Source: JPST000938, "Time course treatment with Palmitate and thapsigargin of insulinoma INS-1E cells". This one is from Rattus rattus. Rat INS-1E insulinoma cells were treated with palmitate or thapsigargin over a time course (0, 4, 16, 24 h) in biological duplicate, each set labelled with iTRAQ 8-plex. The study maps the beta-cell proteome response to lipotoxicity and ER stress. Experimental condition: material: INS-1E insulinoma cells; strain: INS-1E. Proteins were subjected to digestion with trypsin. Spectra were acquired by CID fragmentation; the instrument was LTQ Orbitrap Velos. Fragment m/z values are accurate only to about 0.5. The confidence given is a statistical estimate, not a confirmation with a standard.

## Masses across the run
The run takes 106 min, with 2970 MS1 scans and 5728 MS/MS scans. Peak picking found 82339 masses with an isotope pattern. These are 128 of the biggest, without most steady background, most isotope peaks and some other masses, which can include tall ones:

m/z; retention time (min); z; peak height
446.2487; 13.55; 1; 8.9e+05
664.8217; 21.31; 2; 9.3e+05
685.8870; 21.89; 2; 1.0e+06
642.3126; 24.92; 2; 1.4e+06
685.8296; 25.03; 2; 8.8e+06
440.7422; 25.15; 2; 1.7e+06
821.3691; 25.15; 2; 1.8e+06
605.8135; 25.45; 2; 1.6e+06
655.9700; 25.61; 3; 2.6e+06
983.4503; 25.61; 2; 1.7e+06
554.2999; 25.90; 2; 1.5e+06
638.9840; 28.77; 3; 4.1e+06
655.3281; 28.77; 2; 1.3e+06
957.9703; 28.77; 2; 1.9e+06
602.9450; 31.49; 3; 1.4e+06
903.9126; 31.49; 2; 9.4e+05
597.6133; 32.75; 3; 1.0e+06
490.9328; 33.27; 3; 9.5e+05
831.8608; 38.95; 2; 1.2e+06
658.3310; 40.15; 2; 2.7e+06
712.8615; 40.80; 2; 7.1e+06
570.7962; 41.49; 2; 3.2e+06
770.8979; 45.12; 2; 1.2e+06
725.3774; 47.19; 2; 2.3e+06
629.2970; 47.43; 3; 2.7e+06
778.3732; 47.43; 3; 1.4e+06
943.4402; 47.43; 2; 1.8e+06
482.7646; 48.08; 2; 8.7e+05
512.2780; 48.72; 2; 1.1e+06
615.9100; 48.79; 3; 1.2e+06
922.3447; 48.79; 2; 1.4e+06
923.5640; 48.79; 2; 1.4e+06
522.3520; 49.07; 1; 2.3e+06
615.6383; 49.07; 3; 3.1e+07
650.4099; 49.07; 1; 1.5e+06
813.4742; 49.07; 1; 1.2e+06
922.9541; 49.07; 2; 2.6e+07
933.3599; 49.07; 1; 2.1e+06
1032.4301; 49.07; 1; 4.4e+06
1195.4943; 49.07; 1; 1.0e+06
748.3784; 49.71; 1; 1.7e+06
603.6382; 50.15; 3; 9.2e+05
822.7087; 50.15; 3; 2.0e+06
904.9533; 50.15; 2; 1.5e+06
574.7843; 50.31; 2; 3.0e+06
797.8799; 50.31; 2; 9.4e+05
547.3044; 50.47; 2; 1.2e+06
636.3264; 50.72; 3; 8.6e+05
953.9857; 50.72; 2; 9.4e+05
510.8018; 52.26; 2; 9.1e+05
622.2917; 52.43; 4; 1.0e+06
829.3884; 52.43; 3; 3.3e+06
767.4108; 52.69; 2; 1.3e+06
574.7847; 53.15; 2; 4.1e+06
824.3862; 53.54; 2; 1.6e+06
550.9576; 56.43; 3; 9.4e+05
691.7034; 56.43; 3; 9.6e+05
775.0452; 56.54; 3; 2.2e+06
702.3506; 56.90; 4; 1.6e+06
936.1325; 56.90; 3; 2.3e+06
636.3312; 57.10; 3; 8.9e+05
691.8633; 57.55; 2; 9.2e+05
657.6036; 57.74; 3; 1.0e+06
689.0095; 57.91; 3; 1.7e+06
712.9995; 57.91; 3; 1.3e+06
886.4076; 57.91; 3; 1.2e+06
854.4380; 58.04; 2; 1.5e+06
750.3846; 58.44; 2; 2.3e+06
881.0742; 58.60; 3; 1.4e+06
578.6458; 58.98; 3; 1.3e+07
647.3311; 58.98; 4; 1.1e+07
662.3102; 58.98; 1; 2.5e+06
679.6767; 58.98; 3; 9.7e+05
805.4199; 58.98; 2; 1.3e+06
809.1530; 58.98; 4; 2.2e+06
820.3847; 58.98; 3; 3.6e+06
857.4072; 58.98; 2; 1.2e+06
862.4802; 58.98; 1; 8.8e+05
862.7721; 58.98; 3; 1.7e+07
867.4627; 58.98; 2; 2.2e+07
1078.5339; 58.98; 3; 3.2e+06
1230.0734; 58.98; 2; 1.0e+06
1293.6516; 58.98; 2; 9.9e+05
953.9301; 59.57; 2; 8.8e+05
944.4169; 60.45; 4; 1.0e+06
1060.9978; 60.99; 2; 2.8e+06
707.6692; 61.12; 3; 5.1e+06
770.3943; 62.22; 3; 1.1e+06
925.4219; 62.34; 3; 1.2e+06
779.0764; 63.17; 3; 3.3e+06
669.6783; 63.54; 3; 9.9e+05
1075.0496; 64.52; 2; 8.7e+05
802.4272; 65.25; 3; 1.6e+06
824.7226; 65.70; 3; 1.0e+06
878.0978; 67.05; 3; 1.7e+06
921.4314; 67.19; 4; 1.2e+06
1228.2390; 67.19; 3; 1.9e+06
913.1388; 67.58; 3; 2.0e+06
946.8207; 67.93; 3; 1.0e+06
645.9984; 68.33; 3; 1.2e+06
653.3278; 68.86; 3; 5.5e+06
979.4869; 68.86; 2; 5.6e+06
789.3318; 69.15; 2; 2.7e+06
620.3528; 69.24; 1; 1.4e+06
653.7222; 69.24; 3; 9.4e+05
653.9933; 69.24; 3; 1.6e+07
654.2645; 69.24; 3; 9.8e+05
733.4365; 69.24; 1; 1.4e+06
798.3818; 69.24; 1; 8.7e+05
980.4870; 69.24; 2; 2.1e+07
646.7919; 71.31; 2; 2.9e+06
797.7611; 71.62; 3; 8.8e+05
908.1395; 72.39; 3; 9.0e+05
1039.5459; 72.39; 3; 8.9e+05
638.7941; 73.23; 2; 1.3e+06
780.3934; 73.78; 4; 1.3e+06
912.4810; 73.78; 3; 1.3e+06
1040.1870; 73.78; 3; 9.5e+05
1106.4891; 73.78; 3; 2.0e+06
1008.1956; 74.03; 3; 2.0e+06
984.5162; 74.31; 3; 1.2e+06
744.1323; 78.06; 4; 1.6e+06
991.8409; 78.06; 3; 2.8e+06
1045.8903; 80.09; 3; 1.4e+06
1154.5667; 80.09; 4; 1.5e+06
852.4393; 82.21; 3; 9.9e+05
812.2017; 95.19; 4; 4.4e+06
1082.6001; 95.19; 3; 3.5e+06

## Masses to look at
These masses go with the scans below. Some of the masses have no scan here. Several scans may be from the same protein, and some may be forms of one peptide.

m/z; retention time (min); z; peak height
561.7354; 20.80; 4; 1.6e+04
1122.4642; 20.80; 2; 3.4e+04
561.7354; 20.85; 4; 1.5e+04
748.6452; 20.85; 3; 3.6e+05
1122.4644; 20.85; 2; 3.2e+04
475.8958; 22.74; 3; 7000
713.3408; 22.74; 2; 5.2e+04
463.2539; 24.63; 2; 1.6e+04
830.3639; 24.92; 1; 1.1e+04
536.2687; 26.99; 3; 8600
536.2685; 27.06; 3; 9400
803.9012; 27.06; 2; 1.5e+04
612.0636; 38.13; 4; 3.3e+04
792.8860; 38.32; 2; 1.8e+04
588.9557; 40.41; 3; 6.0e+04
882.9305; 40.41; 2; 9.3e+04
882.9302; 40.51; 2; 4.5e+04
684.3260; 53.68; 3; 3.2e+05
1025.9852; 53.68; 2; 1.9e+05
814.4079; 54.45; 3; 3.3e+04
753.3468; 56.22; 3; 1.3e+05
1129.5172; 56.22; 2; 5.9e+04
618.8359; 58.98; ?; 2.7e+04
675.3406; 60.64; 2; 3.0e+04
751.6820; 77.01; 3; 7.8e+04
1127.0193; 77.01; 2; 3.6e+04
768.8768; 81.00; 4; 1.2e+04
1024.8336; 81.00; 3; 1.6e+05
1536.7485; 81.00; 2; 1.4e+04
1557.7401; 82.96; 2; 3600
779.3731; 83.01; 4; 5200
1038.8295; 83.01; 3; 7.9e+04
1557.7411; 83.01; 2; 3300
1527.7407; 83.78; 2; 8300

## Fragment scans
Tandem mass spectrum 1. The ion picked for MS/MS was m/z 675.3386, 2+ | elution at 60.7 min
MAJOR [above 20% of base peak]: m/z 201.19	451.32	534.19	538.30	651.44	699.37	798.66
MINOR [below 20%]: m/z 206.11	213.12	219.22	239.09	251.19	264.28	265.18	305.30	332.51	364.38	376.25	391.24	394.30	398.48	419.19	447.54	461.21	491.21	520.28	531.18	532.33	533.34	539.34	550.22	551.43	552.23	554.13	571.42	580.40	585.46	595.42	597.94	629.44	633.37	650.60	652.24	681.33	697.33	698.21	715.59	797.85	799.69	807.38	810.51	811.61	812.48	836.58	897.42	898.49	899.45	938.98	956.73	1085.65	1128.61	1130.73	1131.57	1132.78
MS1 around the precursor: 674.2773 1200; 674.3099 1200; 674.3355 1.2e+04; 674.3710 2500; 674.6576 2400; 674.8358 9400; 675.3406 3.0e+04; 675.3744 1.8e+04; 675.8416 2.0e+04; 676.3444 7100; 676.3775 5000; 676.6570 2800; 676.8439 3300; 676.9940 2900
Peak annotations: no ion series assigned
ID: none found

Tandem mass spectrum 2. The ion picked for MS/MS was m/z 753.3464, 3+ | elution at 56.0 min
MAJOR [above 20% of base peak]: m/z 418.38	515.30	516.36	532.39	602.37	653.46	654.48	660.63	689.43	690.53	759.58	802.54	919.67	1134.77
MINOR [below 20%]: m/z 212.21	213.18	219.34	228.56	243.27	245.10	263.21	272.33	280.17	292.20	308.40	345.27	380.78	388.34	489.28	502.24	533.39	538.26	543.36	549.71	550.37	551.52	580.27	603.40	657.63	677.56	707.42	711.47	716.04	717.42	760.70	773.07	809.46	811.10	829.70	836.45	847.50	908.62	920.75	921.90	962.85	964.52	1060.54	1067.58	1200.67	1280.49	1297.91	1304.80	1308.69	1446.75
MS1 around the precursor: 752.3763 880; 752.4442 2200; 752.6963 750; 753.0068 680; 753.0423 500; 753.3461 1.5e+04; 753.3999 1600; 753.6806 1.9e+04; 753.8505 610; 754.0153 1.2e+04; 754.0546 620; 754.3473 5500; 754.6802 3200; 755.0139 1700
Peak annotations: y(6)++ (345.27) | b(1) or y(3) (418.38) | y(4) (515.30) | y(4) 13C (516.36) | b(2) (532.39) | y(5) (602.37) | y(5) 13C (603.40) | b(3) (660.63) | y(6) (689.43) | b(4) (759.58) | b(4) 13C (760.70) | y(8) (847.50) | b(5) (919.67) | b(5) 13C (920.75) | y(10)-NH3 (1060.54)
ID: [iTRAQ8plex]-LNQVC[Carbamidomethyl]FDDDGTSSPQDR [0.99]
Source protein: Nuclear pore complex protein Nup93 (Nup93, Q66HC5, Rattus norvegicus)

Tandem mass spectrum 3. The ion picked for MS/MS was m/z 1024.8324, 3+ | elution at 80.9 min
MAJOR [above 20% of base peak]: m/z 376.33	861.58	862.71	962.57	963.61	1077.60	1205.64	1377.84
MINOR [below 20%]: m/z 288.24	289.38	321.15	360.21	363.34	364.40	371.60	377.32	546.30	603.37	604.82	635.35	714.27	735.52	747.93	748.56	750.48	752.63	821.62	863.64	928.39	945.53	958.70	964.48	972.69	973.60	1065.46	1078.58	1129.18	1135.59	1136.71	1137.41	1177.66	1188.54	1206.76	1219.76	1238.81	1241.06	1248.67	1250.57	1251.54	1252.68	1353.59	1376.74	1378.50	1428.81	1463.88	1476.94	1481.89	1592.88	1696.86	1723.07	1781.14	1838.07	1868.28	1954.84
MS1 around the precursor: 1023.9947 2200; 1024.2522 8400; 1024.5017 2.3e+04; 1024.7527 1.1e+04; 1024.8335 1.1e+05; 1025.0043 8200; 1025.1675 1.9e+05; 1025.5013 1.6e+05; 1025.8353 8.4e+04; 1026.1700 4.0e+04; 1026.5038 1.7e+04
Peak annotations: b(1) or y(4) (376.33) | y(6) (546.30) | y(7) (603.37) | b(4) (635.35) | b(5) (748.56) | y(8) (750.48) | b(6) (861.58) | b(6) 13C (862.71) | y(10)-NH3 (945.53) | b(7) (958.70) | y(10) (962.57) | y(10) 13C (963.61) | y(11) (1077.60) | y(11) 13C (1078.58) | y(12)-NH3 (1188.54) | y(12) (1205.64) | y(12) 13C (1206.76) | y(22)++ (1219.76) | b(10) (1376.74) | b(11) (1463.88) | b(12) (1592.88) | y(16) (1696.86)
ID: [iTRAQ8plex]-ASGDLLPW[Dioxidation]TVSEQFQDPDFGGLSGGR [0.85]
Source protein: RNA cytidine acetyltransferase (Nat10, A6HNS0, Rattus norvegicus)

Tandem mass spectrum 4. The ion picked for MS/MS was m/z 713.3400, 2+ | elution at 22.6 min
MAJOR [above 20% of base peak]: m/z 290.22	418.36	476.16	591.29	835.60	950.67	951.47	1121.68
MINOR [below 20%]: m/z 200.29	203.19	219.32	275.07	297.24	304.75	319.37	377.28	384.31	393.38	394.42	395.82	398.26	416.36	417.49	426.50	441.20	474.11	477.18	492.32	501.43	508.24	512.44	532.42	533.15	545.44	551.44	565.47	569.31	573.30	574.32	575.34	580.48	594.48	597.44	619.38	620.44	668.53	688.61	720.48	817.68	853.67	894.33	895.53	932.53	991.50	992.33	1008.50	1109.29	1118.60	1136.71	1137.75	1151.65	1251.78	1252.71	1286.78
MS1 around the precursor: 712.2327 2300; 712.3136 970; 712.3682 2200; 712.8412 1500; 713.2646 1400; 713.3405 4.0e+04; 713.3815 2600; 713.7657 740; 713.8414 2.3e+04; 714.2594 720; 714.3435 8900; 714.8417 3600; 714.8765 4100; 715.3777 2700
Peak annotations: y(2) (290.22) | b(1) (418.36) | y(4) (476.16) | y(4) 13C (477.18) | b(2) (532.42) | y(5)-H2O (573.30) | y(5)-NH3 (574.32) | y(5)-NH3 13C (575.34) | y(5) (591.29) | b(3) (619.38) | b(3) 13C (620.44) | b(4)-H2O (688.61) | y(6) (720.48) | b(5) (835.60) | y(8) (894.33) | b(6)-H2O (932.53) | b(6) (950.67) | y(9)-NH3 (991.50) | y(9)-NH3 13C (992.33) | y(9) (1008.50) | b(8)-H2O (1118.60) | b(8) (1136.71) | b(8) 13C (1137.75)
ID: [iTRAQ8plex]-LNSSEN[Deamidated]GEDR [0.99]
Source protein: Arginine/serine-rich coiled-coil protein 2 (Rsrc2, Q5PQR4, Rattus norvegicus)

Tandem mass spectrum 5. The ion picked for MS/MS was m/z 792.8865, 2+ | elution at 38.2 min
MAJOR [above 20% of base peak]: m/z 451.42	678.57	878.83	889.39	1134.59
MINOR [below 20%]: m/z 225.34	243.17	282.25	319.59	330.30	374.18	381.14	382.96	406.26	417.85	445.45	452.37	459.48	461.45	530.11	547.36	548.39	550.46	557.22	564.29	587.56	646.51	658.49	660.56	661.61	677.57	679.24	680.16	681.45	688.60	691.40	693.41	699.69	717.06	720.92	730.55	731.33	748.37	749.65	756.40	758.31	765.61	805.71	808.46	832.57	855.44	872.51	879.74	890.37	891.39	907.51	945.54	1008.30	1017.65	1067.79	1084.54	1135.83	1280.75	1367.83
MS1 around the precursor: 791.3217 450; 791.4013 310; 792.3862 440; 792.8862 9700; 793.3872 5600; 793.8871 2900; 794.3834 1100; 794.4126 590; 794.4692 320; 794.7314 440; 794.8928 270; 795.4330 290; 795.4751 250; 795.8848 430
Peak annotations: y(1) (451.42) | y(1) 13C (452.37) | b(4) (547.36) | b(4) 13C (548.39) | y(2) (550.46) | y(3)-H2O (660.56) | y(3)-NH3 (661.61) | y(3) (678.57) | b(6) (808.46) | y(5) (878.83) | y(5) 13C (879.74) | b(7)-H2O (889.39) | b(7) (907.51) | b(8)-H2O (1017.65) | b(9) (1134.59) | y(8) (1280.75)
ID: [Acetyl]-M[Oxidation]DNQC[Carbamidomethyl]TVQVK[iTRAQ8plex] [0.99]
Source protein: MLLT1, super elongation complex subunit (Mllt1, M0R462, Rattus norvegicus)

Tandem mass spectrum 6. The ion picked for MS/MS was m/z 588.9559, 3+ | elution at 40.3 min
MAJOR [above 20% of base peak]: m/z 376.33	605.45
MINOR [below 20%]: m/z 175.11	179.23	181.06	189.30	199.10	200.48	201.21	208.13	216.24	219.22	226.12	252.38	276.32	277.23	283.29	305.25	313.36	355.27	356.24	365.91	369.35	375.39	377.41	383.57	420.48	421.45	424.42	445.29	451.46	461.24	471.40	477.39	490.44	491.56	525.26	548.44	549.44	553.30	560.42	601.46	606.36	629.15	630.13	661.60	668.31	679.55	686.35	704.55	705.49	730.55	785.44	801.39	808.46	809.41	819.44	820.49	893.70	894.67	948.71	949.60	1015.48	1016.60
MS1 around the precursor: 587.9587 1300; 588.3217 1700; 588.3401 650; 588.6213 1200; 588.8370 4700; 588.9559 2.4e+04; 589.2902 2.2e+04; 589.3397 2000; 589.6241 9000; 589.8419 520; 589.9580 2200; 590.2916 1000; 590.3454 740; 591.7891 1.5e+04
Peak annotations: y(1) (175.11) | y(2) (276.32) | y(3) (375.39) | b(1) (376.33) | b(1) 13C (377.41) | y(4) (490.44) | y(4) 13C (491.56) | b(3) (601.46) | y(5) (605.45) | y(5) 13C (606.36) | y(6) (704.55) | b(4) (730.55) | y(7) (819.44) | y(7) 13C (820.49)
ID: [iTRAQ8plex]-APQESEDVDDVTR [0.99]
Source protein: RNA-binding motif protein, X-linked 2 (Rbmx2, B0BN49, Rattus norvegicus)

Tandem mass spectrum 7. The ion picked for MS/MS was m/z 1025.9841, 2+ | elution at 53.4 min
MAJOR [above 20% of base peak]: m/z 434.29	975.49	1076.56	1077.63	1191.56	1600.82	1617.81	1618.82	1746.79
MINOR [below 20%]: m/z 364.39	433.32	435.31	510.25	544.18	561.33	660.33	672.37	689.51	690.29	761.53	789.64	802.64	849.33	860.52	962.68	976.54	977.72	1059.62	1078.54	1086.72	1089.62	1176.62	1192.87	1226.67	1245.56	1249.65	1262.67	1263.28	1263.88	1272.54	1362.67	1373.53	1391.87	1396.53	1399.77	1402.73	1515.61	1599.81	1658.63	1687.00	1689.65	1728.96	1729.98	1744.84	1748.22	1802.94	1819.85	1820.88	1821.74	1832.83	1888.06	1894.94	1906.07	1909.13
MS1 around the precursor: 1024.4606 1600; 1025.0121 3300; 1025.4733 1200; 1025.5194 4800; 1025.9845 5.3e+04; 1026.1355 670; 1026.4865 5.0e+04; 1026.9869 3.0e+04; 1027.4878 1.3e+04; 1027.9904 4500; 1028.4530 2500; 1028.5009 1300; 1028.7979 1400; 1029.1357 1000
Peak annotations: b(1) (434.29) | b(1) 13C (435.31) | y(5) (561.33) | b(3) (660.33) | y(6)-NH3 (672.37) | y(6) (689.51) | a(4) (761.53) | b(5) (860.52) | b(6) (975.49) | b(6) 13C (976.54) | y(9)-NH3 (1059.62) | y(9) (1076.56) | y(9) 13C (1077.63) | b(7) (1089.62) | y(10) (1191.56) | y(11)-NH3 (1245.56) | b(8) (1249.65) | y(11) (1262.67) | b(9) (1362.67) | y(14)-H2O (1599.81) | y(14)-NH3 (1600.82) | y(14) (1617.81) | y(14) 13C (1618.82) | b(13)-NH3 (1802.94) | b(13) (1819.85) | b(13) 13C (1820.88)
ID: [iTRAQ8plex]-EPEEADNC[Carbamidomethyl]IQTLDGR [0.99]
Source protein: 17S U2 SnRNP complex component HTATSF1 (Htatsf1, A6KSQ2, Rattus norvegicus)

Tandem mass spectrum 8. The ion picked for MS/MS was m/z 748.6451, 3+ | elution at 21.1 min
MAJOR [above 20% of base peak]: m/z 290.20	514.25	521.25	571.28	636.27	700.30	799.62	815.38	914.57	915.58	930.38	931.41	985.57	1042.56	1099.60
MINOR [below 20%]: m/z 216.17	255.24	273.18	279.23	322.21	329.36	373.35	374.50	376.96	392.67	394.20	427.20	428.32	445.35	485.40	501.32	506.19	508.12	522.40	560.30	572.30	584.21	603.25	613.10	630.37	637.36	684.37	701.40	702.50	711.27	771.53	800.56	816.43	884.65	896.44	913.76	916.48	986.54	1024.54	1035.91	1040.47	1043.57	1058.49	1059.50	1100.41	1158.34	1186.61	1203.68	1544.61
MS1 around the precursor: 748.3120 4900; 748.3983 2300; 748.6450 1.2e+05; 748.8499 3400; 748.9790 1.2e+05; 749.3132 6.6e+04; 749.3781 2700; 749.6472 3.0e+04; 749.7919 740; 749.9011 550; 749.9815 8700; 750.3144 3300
Peak annotations: y(2)-NH3 (273.18) | y(2) (290.20) | y(3) (427.20) | y(4) (514.25) | b(2) (521.25) | b(2) 13C (522.40) | y(5) (571.28) | y(5) 13C (572.30) | y(12)++ (630.37) | b(3) (636.27) | b(3) 13C (637.36) | y(6) (700.30) | y(6) 13C (701.40) | y(7) (815.38) | y(7) 13C (816.43) | b(5)-H2O (896.44) | b(5) (914.57) | b(5) 13C (915.58) | y(8) (930.38) | y(8) 13C (931.41) | b(6) (985.57) | b(6) 13C (986.54) | b(7)-H2O (1024.54) | b(17)++ (1035.91) | y(9)-H2O (1040.47) | b(7) (1042.56) | b(7) 13C (1043.57) | y(9) (1058.49) | y(9) 13C (1059.50) | b(8) (1099.60) | b(8) 13C (1100.41) | b(9) (1186.61) | b(12) (1544.61)
ID: [iTRAQ8plex]-SEDYDAGGSQDDEGSHDR [0.99]
Source protein: BTB/POZ domain-containing protein 8 (Btbd8, D4A0X3, Rattus norvegicus)

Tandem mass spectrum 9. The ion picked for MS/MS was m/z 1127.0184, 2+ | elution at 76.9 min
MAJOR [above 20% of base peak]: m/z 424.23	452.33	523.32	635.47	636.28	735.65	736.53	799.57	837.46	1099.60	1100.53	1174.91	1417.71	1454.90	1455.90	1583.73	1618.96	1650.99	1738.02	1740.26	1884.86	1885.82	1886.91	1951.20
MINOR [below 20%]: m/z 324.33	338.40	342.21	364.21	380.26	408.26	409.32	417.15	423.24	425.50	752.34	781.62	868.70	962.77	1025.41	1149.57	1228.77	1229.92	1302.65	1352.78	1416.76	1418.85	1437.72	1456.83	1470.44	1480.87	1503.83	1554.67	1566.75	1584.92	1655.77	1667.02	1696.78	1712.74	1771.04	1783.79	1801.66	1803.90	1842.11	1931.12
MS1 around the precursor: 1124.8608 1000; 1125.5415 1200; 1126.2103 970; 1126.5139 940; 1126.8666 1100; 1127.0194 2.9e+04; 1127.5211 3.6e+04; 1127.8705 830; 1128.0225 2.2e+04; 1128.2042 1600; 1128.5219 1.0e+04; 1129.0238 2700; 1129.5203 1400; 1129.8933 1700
Peak annotations: a(1) (424.23) | b(1) (452.33) | b(2) (523.32) | y(5) (635.47) | b(4) (799.57) | y(7) (837.46) | y(9) (1099.60) | y(9) 13C (1100.53) | y(10) (1228.77) | y(10) 13C (1229.92) | b(9) (1416.76) | y(12)-NH3 (1437.72) | y(12) (1454.90) | y(12) 13C (1455.90) | b(10) (1503.83) | y(13)-NH3 (1566.75) | y(13) (1583.73) | y(13) 13C (1584.92) | b(11) (1618.96) | y(14)-H2O (1712.74) | y(15)-H2O (1783.79)
ID: [iTRAQ8plex]-FAM[Oxidation]EPEEFDSDALREF [0.99]
Source protein: Protein disulfide-isomerase A4 (Pdia4, A6K0C9, Rattus norvegicus)

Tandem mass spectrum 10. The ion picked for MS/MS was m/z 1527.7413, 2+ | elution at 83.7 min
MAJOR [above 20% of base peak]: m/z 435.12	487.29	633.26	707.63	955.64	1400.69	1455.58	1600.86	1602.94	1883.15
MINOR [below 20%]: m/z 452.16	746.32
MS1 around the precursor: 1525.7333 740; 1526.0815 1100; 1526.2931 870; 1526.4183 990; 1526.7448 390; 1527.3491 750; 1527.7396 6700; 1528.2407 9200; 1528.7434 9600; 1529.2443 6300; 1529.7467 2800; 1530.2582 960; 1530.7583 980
Peak annotations: y(4) (487.29) | b(3) (707.63) | a(5) (955.64) | y(12) (1400.69) | y(14) (1600.86) | b(14) (1883.15)
ID: [iTRAQ8plex]-ELC[Carbamidomethyl]FEVGEGESLDLPC[Carbamidomethyl]GLEEAIQR [0.60]
Source protein: Peptidyl-prolyl cis-trans isomerase FKBP4 (Fkbp4, Q9QVC8, Rattus norvegicus), if the peptide is right

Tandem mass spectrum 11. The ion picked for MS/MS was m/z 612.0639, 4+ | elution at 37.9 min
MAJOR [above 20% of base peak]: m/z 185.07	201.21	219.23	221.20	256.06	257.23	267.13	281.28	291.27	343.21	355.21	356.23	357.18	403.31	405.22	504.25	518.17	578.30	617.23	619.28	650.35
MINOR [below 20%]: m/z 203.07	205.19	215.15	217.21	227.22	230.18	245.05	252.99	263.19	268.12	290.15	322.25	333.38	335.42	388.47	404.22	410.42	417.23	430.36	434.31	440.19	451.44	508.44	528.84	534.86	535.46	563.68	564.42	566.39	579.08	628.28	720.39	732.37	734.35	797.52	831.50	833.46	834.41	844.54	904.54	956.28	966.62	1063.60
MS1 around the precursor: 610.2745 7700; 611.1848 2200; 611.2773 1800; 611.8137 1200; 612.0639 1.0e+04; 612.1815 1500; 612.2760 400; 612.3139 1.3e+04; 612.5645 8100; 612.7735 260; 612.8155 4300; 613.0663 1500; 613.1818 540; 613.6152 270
Peak annotations: no ion series assigned
ID: no reliable match

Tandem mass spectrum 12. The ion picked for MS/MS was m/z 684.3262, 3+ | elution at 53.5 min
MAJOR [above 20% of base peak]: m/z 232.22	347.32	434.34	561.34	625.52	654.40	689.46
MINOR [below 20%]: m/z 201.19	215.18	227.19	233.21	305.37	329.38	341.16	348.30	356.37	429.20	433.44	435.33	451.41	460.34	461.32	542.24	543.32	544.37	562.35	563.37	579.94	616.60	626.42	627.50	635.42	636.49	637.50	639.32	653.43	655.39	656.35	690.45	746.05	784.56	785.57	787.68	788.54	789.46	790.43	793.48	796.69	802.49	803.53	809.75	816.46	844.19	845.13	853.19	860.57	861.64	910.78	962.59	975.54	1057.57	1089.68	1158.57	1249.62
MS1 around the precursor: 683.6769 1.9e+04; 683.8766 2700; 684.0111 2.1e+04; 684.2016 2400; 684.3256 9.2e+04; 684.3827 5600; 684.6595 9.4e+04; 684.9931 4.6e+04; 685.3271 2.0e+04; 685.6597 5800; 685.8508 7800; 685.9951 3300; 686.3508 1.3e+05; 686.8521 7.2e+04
The same neutral mass as scan 7, in a different charge state and at about the same time. Shared peaks include scan 7's b(1), b(5), b(6), b(7), b(8), y(5) and y(6).
Peak annotations: y(2)-NH3 (215.18) | y(2) (232.22) | y(3) (347.32) | b(1) (434.34) | b(1) 13C (435.33) | y(4) (460.34) | y(4) 13C (461.32) | y(5) (561.34) | y(5) 13C (562.35) | b(8)++ (625.52) | y(6) (689.46) | y(6) 13C (690.45) | b(10)++ (746.05) | b(4) (789.46) | b(4) 13C (790.43) | b(11)++ (796.69) | y(7) (802.49) | y(7) 13C (803.53) | b(12)-H2O++ (844.19) | b(5) (860.57) | b(5) 13C (861.64) | y(8) (962.59) | b(6) (975.54) | b(7) (1089.68) | b(8) (1249.62)
ID: [iTRAQ8plex]-EPEEADNC[Carbamidomethyl]IQTLDGR [0.99]
Source protein: 17S U2 SnRNP complex component HTATSF1 (Htatsf1, A6KSQ2, Rattus norvegicus)

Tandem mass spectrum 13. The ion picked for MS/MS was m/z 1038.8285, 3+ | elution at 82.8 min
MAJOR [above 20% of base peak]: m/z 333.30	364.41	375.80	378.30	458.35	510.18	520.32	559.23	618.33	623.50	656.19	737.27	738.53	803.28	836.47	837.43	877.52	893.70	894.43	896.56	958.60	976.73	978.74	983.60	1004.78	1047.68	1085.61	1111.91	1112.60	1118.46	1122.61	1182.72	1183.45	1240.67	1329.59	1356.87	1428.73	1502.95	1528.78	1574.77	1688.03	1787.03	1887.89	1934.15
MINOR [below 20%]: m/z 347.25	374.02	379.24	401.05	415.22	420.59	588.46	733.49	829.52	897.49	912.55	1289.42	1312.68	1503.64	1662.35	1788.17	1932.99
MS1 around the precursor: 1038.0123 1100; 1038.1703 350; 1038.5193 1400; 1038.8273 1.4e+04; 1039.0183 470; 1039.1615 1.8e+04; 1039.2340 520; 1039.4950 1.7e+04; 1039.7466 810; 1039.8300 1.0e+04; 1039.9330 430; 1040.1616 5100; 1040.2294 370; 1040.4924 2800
Peak annotations: y(3) (347.25) | b(3) (618.33) | y(5) (623.50) | b(4) (733.49) | y(6) (737.27) | y(7) (836.47) | y(7) 13C (837.43) | b(13)++ or y(8) (893.70) | b(5) (896.56) | b(5) 13C (897.49) | b(6) (983.60) | b(17)++ (1111.91) | b(7) (1112.60) | y(11) (1182.72) | y(12)-NH3 (1312.68) | y(12) (1329.59) | y(13) (1428.73) | b(10) (1502.95) | b(14) (1932.99) | b(14) 13C (1934.15)
ID: [iTRAQ8plex]-DVVDYSEENFAIVFAAM[Oxidation]GVNM[Oxidation]ETAR [0.99]
Source protein: V-type proton ATPase subunit B, brain isoform (Atp6v1b2, P62815, Rattus norvegicus)

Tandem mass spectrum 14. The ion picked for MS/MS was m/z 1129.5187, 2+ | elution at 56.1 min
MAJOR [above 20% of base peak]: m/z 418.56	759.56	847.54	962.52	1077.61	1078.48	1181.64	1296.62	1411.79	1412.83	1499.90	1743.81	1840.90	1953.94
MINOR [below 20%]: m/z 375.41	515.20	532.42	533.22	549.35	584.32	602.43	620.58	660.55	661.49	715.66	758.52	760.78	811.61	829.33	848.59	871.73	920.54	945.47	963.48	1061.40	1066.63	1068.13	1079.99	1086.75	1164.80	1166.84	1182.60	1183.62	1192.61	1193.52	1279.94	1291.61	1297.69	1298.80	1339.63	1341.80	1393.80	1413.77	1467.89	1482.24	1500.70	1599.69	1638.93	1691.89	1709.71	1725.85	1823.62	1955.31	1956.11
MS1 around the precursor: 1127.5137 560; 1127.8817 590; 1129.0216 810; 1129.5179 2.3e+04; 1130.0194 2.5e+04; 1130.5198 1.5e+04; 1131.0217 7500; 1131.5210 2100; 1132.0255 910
Same neutral mass as scan 2, at another charge and at about the same time. Recurring here: that scan's b(2), b(3), b(4), y(5) and y(8).
Peak annotations: b(1) (418.56) | b(2) (532.42) | y(5)-H2O (584.32) | y(5) (602.43) | b(3) (660.55) | y(12)-H2O++ (661.49) | b(4) (759.56) | y(8) (847.54) | y(8) 13C (848.59) | y(9)-NH3 (945.47) | y(9) (962.52) | y(9) 13C (963.48) | b(6) (1066.63) | y(10) (1077.61) | y(10) 13C (1078.48) | b(7)-NH3 (1164.80) | b(7) (1181.64) | b(7) 13C (1182.60) | y(11) (1192.61) | y(11) 13C (1193.52) | b(8) (1296.62) | b(8) 13C (1297.69) | y(12) (1339.63) | b(9)-H2O (1393.80) | b(9) (1411.79) | b(9) 13C (1412.83) | b(12)-H2O (1638.93) | y(15)-NH3 (1709.71) | b(13)-H2O (1725.85) | b(13) (1743.81) | y(16) or b(14) (1840.90)
ID: [iTRAQ8plex]-LNQVC[Carbamidomethyl]FDDDGTSSPQDR [0.99]
Source protein: Nuclear pore complex protein Nup93 (Nup93, Q66HC5, Rattus norvegicus)

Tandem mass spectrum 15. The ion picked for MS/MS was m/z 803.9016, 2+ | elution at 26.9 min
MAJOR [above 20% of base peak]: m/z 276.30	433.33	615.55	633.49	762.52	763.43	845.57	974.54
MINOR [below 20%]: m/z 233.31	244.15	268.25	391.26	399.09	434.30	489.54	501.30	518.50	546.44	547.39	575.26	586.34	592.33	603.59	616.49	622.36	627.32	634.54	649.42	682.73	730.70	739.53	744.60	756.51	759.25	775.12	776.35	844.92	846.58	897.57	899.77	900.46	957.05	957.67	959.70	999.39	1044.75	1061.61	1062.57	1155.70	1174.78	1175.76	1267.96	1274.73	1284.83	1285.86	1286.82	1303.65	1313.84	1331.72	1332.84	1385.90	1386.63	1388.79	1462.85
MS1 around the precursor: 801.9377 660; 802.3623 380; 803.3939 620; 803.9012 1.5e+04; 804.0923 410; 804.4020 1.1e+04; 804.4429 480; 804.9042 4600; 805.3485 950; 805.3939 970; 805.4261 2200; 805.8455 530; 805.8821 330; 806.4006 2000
Peak annotations: y(2) (276.30) | y(3) (391.26) | b(1) (433.33) | b(1) 13C (434.30) | a(2) (518.50) | b(2) (546.44) | b(3)-H2O (615.55) | b(3) (633.49) | b(3) 13C (634.54) | b(4) (730.70) | y(7) (762.52) | y(7) 13C (763.43) | b(5) (845.57) | b(5) 13C (846.58) | b(7) (959.70) | y(9) (974.54) | y(10) (1061.61) | y(11) (1174.78) | y(11) 13C (1175.76) | b(10)-H2O (1313.84) | b(10) (1331.72) | b(10) 13C (1332.84)
ID: [iTRAQ8plex]-QLSPN[Deamidated]GGQEDTR [0.98]
Source protein: C-Jun-amino-terminal kinase-interacting protein 3 (Mapk8ip3, E9PSK7, Rattus norvegicus)

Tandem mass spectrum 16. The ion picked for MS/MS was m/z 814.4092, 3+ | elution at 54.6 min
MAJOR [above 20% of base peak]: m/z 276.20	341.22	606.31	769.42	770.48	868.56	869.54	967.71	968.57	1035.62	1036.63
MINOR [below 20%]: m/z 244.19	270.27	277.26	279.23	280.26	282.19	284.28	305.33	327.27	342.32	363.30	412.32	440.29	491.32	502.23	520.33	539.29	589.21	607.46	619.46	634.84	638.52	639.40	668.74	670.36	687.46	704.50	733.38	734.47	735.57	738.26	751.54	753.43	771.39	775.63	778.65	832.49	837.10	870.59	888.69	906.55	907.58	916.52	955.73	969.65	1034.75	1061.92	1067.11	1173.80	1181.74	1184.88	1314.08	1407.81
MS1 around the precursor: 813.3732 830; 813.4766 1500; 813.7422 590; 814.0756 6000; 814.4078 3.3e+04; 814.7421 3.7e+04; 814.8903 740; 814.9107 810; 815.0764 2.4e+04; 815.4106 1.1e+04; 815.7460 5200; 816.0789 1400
Peak annotations: y(2) (276.20) | y(3) (363.30) | y(4) (491.32) | b(2) (520.33) | y(5) (606.31) | y(5) 13C (607.46) | b(3) (619.46) | b(4) (734.47) | b(4) 13C (735.57) | y(6) (769.42) | y(6) 13C (770.48) | b(13)++ (837.10) | y(7) (868.56) | y(7) 13C (869.54) | b(6) (906.55) | b(6) 13C (907.58) | b(7) (1035.62) | b(7) 13C (1036.63) | y(10) (1181.74)
ID: [iTRAQ8plex]-SQVDATEPQDVVVYDQSTR [0.99]
Source protein: Dual specificity protein phosphatase 8 (Dusp8, D3ZNK9, Rattus norvegicus)

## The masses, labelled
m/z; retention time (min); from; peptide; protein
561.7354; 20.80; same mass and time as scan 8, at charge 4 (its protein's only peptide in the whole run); [iTRAQ8plex]-SEDYDAGGSQDDEGSHDR; Btbd8 (rests on one peptide)
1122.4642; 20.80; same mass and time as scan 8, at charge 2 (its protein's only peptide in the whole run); [iTRAQ8plex]-SEDYDAGGSQDDEGSHDR; Btbd8 (rests on one peptide)
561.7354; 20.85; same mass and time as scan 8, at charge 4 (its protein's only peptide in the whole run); [iTRAQ8plex]-SEDYDAGGSQDDEGSHDR; Btbd8 (rests on one peptide)
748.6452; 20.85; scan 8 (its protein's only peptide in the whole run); [iTRAQ8plex]-SEDYDAGGSQDDEGSHDR; Btbd8 (rests on one peptide)
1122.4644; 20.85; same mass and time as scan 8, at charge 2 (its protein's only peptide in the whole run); [iTRAQ8plex]-SEDYDAGGSQDDEGSHDR; Btbd8 (rests on one peptide)
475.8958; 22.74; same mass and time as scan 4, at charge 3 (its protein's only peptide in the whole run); [iTRAQ8plex]-LNSSEN[Deamidated]GEDR; Rsrc2 (rests on one peptide)
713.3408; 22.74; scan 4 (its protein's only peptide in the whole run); [iTRAQ8plex]-LNSSEN[Deamidated]GEDR; Rsrc2 (rests on one peptide)
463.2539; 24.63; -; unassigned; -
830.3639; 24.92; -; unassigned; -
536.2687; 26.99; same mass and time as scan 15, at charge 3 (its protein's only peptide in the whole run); [iTRAQ8plex]-QLSPN[Deamidated]GGQEDTR; Mapk8ip3 (rests on one peptide)
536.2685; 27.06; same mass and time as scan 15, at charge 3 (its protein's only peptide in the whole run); [iTRAQ8plex]-QLSPN[Deamidated]GGQEDTR; Mapk8ip3 (rests on one peptide)
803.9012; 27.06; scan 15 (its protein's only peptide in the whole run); [iTRAQ8plex]-QLSPN[Deamidated]GGQEDTR; Mapk8ip3 (rests on one peptide)
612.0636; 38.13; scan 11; unassigned; -
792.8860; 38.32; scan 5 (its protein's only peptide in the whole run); [Acetyl]-M[Oxidation]DNQC[Carbamidomethyl]TVQVK[iTRAQ8plex]; Mllt1 (rests on one peptide)
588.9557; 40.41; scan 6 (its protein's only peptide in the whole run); [iTRAQ8plex]-APQESEDVDDVTR; Rbmx2 (rests on one peptide)
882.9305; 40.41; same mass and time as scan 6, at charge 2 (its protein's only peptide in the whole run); [iTRAQ8plex]-APQESEDVDDVTR; Rbmx2 (rests on one peptide)
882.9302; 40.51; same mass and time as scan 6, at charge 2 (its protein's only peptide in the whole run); [iTRAQ8plex]-APQESEDVDDVTR; Rbmx2 (rests on one peptide)
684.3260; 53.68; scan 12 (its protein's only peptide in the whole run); [iTRAQ8plex]-EPEEADNC[Carbamidomethyl]IQTLDGR; Htatsf1 (rests on one peptide)
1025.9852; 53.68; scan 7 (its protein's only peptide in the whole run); [iTRAQ8plex]-EPEEADNC[Carbamidomethyl]IQTLDGR; Htatsf1 (rests on one peptide)
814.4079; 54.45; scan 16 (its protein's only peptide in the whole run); [iTRAQ8plex]-SQVDATEPQDVVVYDQSTR; Dusp8 (rests on one peptide)
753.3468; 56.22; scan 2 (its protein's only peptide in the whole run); [iTRAQ8plex]-LNQVC[Carbamidomethyl]FDDDGTSSPQDR; Nup93 (rests on one peptide)
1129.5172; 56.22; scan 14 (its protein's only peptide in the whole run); [iTRAQ8plex]-LNQVC[Carbamidomethyl]FDDDGTSSPQDR; Nup93 (rests on one peptide)
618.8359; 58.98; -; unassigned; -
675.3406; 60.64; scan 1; unassigned; -
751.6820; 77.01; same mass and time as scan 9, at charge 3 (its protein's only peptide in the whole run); [iTRAQ8plex]-FAM[Oxidation]EPEEFDSDALREF; Pdia4 (rests on one peptide)
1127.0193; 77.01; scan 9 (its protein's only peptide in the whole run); [iTRAQ8plex]-FAM[Oxidation]EPEEFDSDALREF; Pdia4 (rests on one peptide)
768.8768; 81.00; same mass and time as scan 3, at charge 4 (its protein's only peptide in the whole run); [iTRAQ8plex]-ASGDLLPW[Dioxidation]TVSEQFQDPDFGGLSGGR; Nat10 (rests on one peptide)
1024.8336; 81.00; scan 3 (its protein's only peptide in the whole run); [iTRAQ8plex]-ASGDLLPW[Dioxidation]TVSEQFQDPDFGGLSGGR; Nat10 (rests on one peptide)
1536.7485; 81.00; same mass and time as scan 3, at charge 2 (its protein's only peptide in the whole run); [iTRAQ8plex]-ASGDLLPW[Dioxidation]TVSEQFQDPDFGGLSGGR; Nat10 (rests on one peptide)
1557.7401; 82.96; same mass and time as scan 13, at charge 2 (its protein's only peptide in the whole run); [iTRAQ8plex]-DVVDYSEENFAIVFAAM[Oxidation]GVNM[Oxidation]ETAR; Atp6v1b2 (rests on one peptide)
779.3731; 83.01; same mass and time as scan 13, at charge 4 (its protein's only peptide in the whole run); [iTRAQ8plex]-DVVDYSEENFAIVFAAM[Oxidation]GVNM[Oxidation]ETAR; Atp6v1b2 (rests on one peptide)
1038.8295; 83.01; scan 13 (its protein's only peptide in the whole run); [iTRAQ8plex]-DVVDYSEENFAIVFAAM[Oxidation]GVNM[Oxidation]ETAR; Atp6v1b2 (rests on one peptide)
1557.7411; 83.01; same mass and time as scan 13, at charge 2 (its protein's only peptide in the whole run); [iTRAQ8plex]-DVVDYSEENFAIVFAAM[Oxidation]GVNM[Oxidation]ETAR; Atp6v1b2 (rests on one peptide)
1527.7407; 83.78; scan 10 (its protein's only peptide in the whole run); [iTRAQ8plex]-ELC[Carbamidomethyl]FEVGEGESLDLPC[Carbamidomethyl]GLEEAIQR (uncertain); Fkbp4, if the peptide is right (rests on one peptide)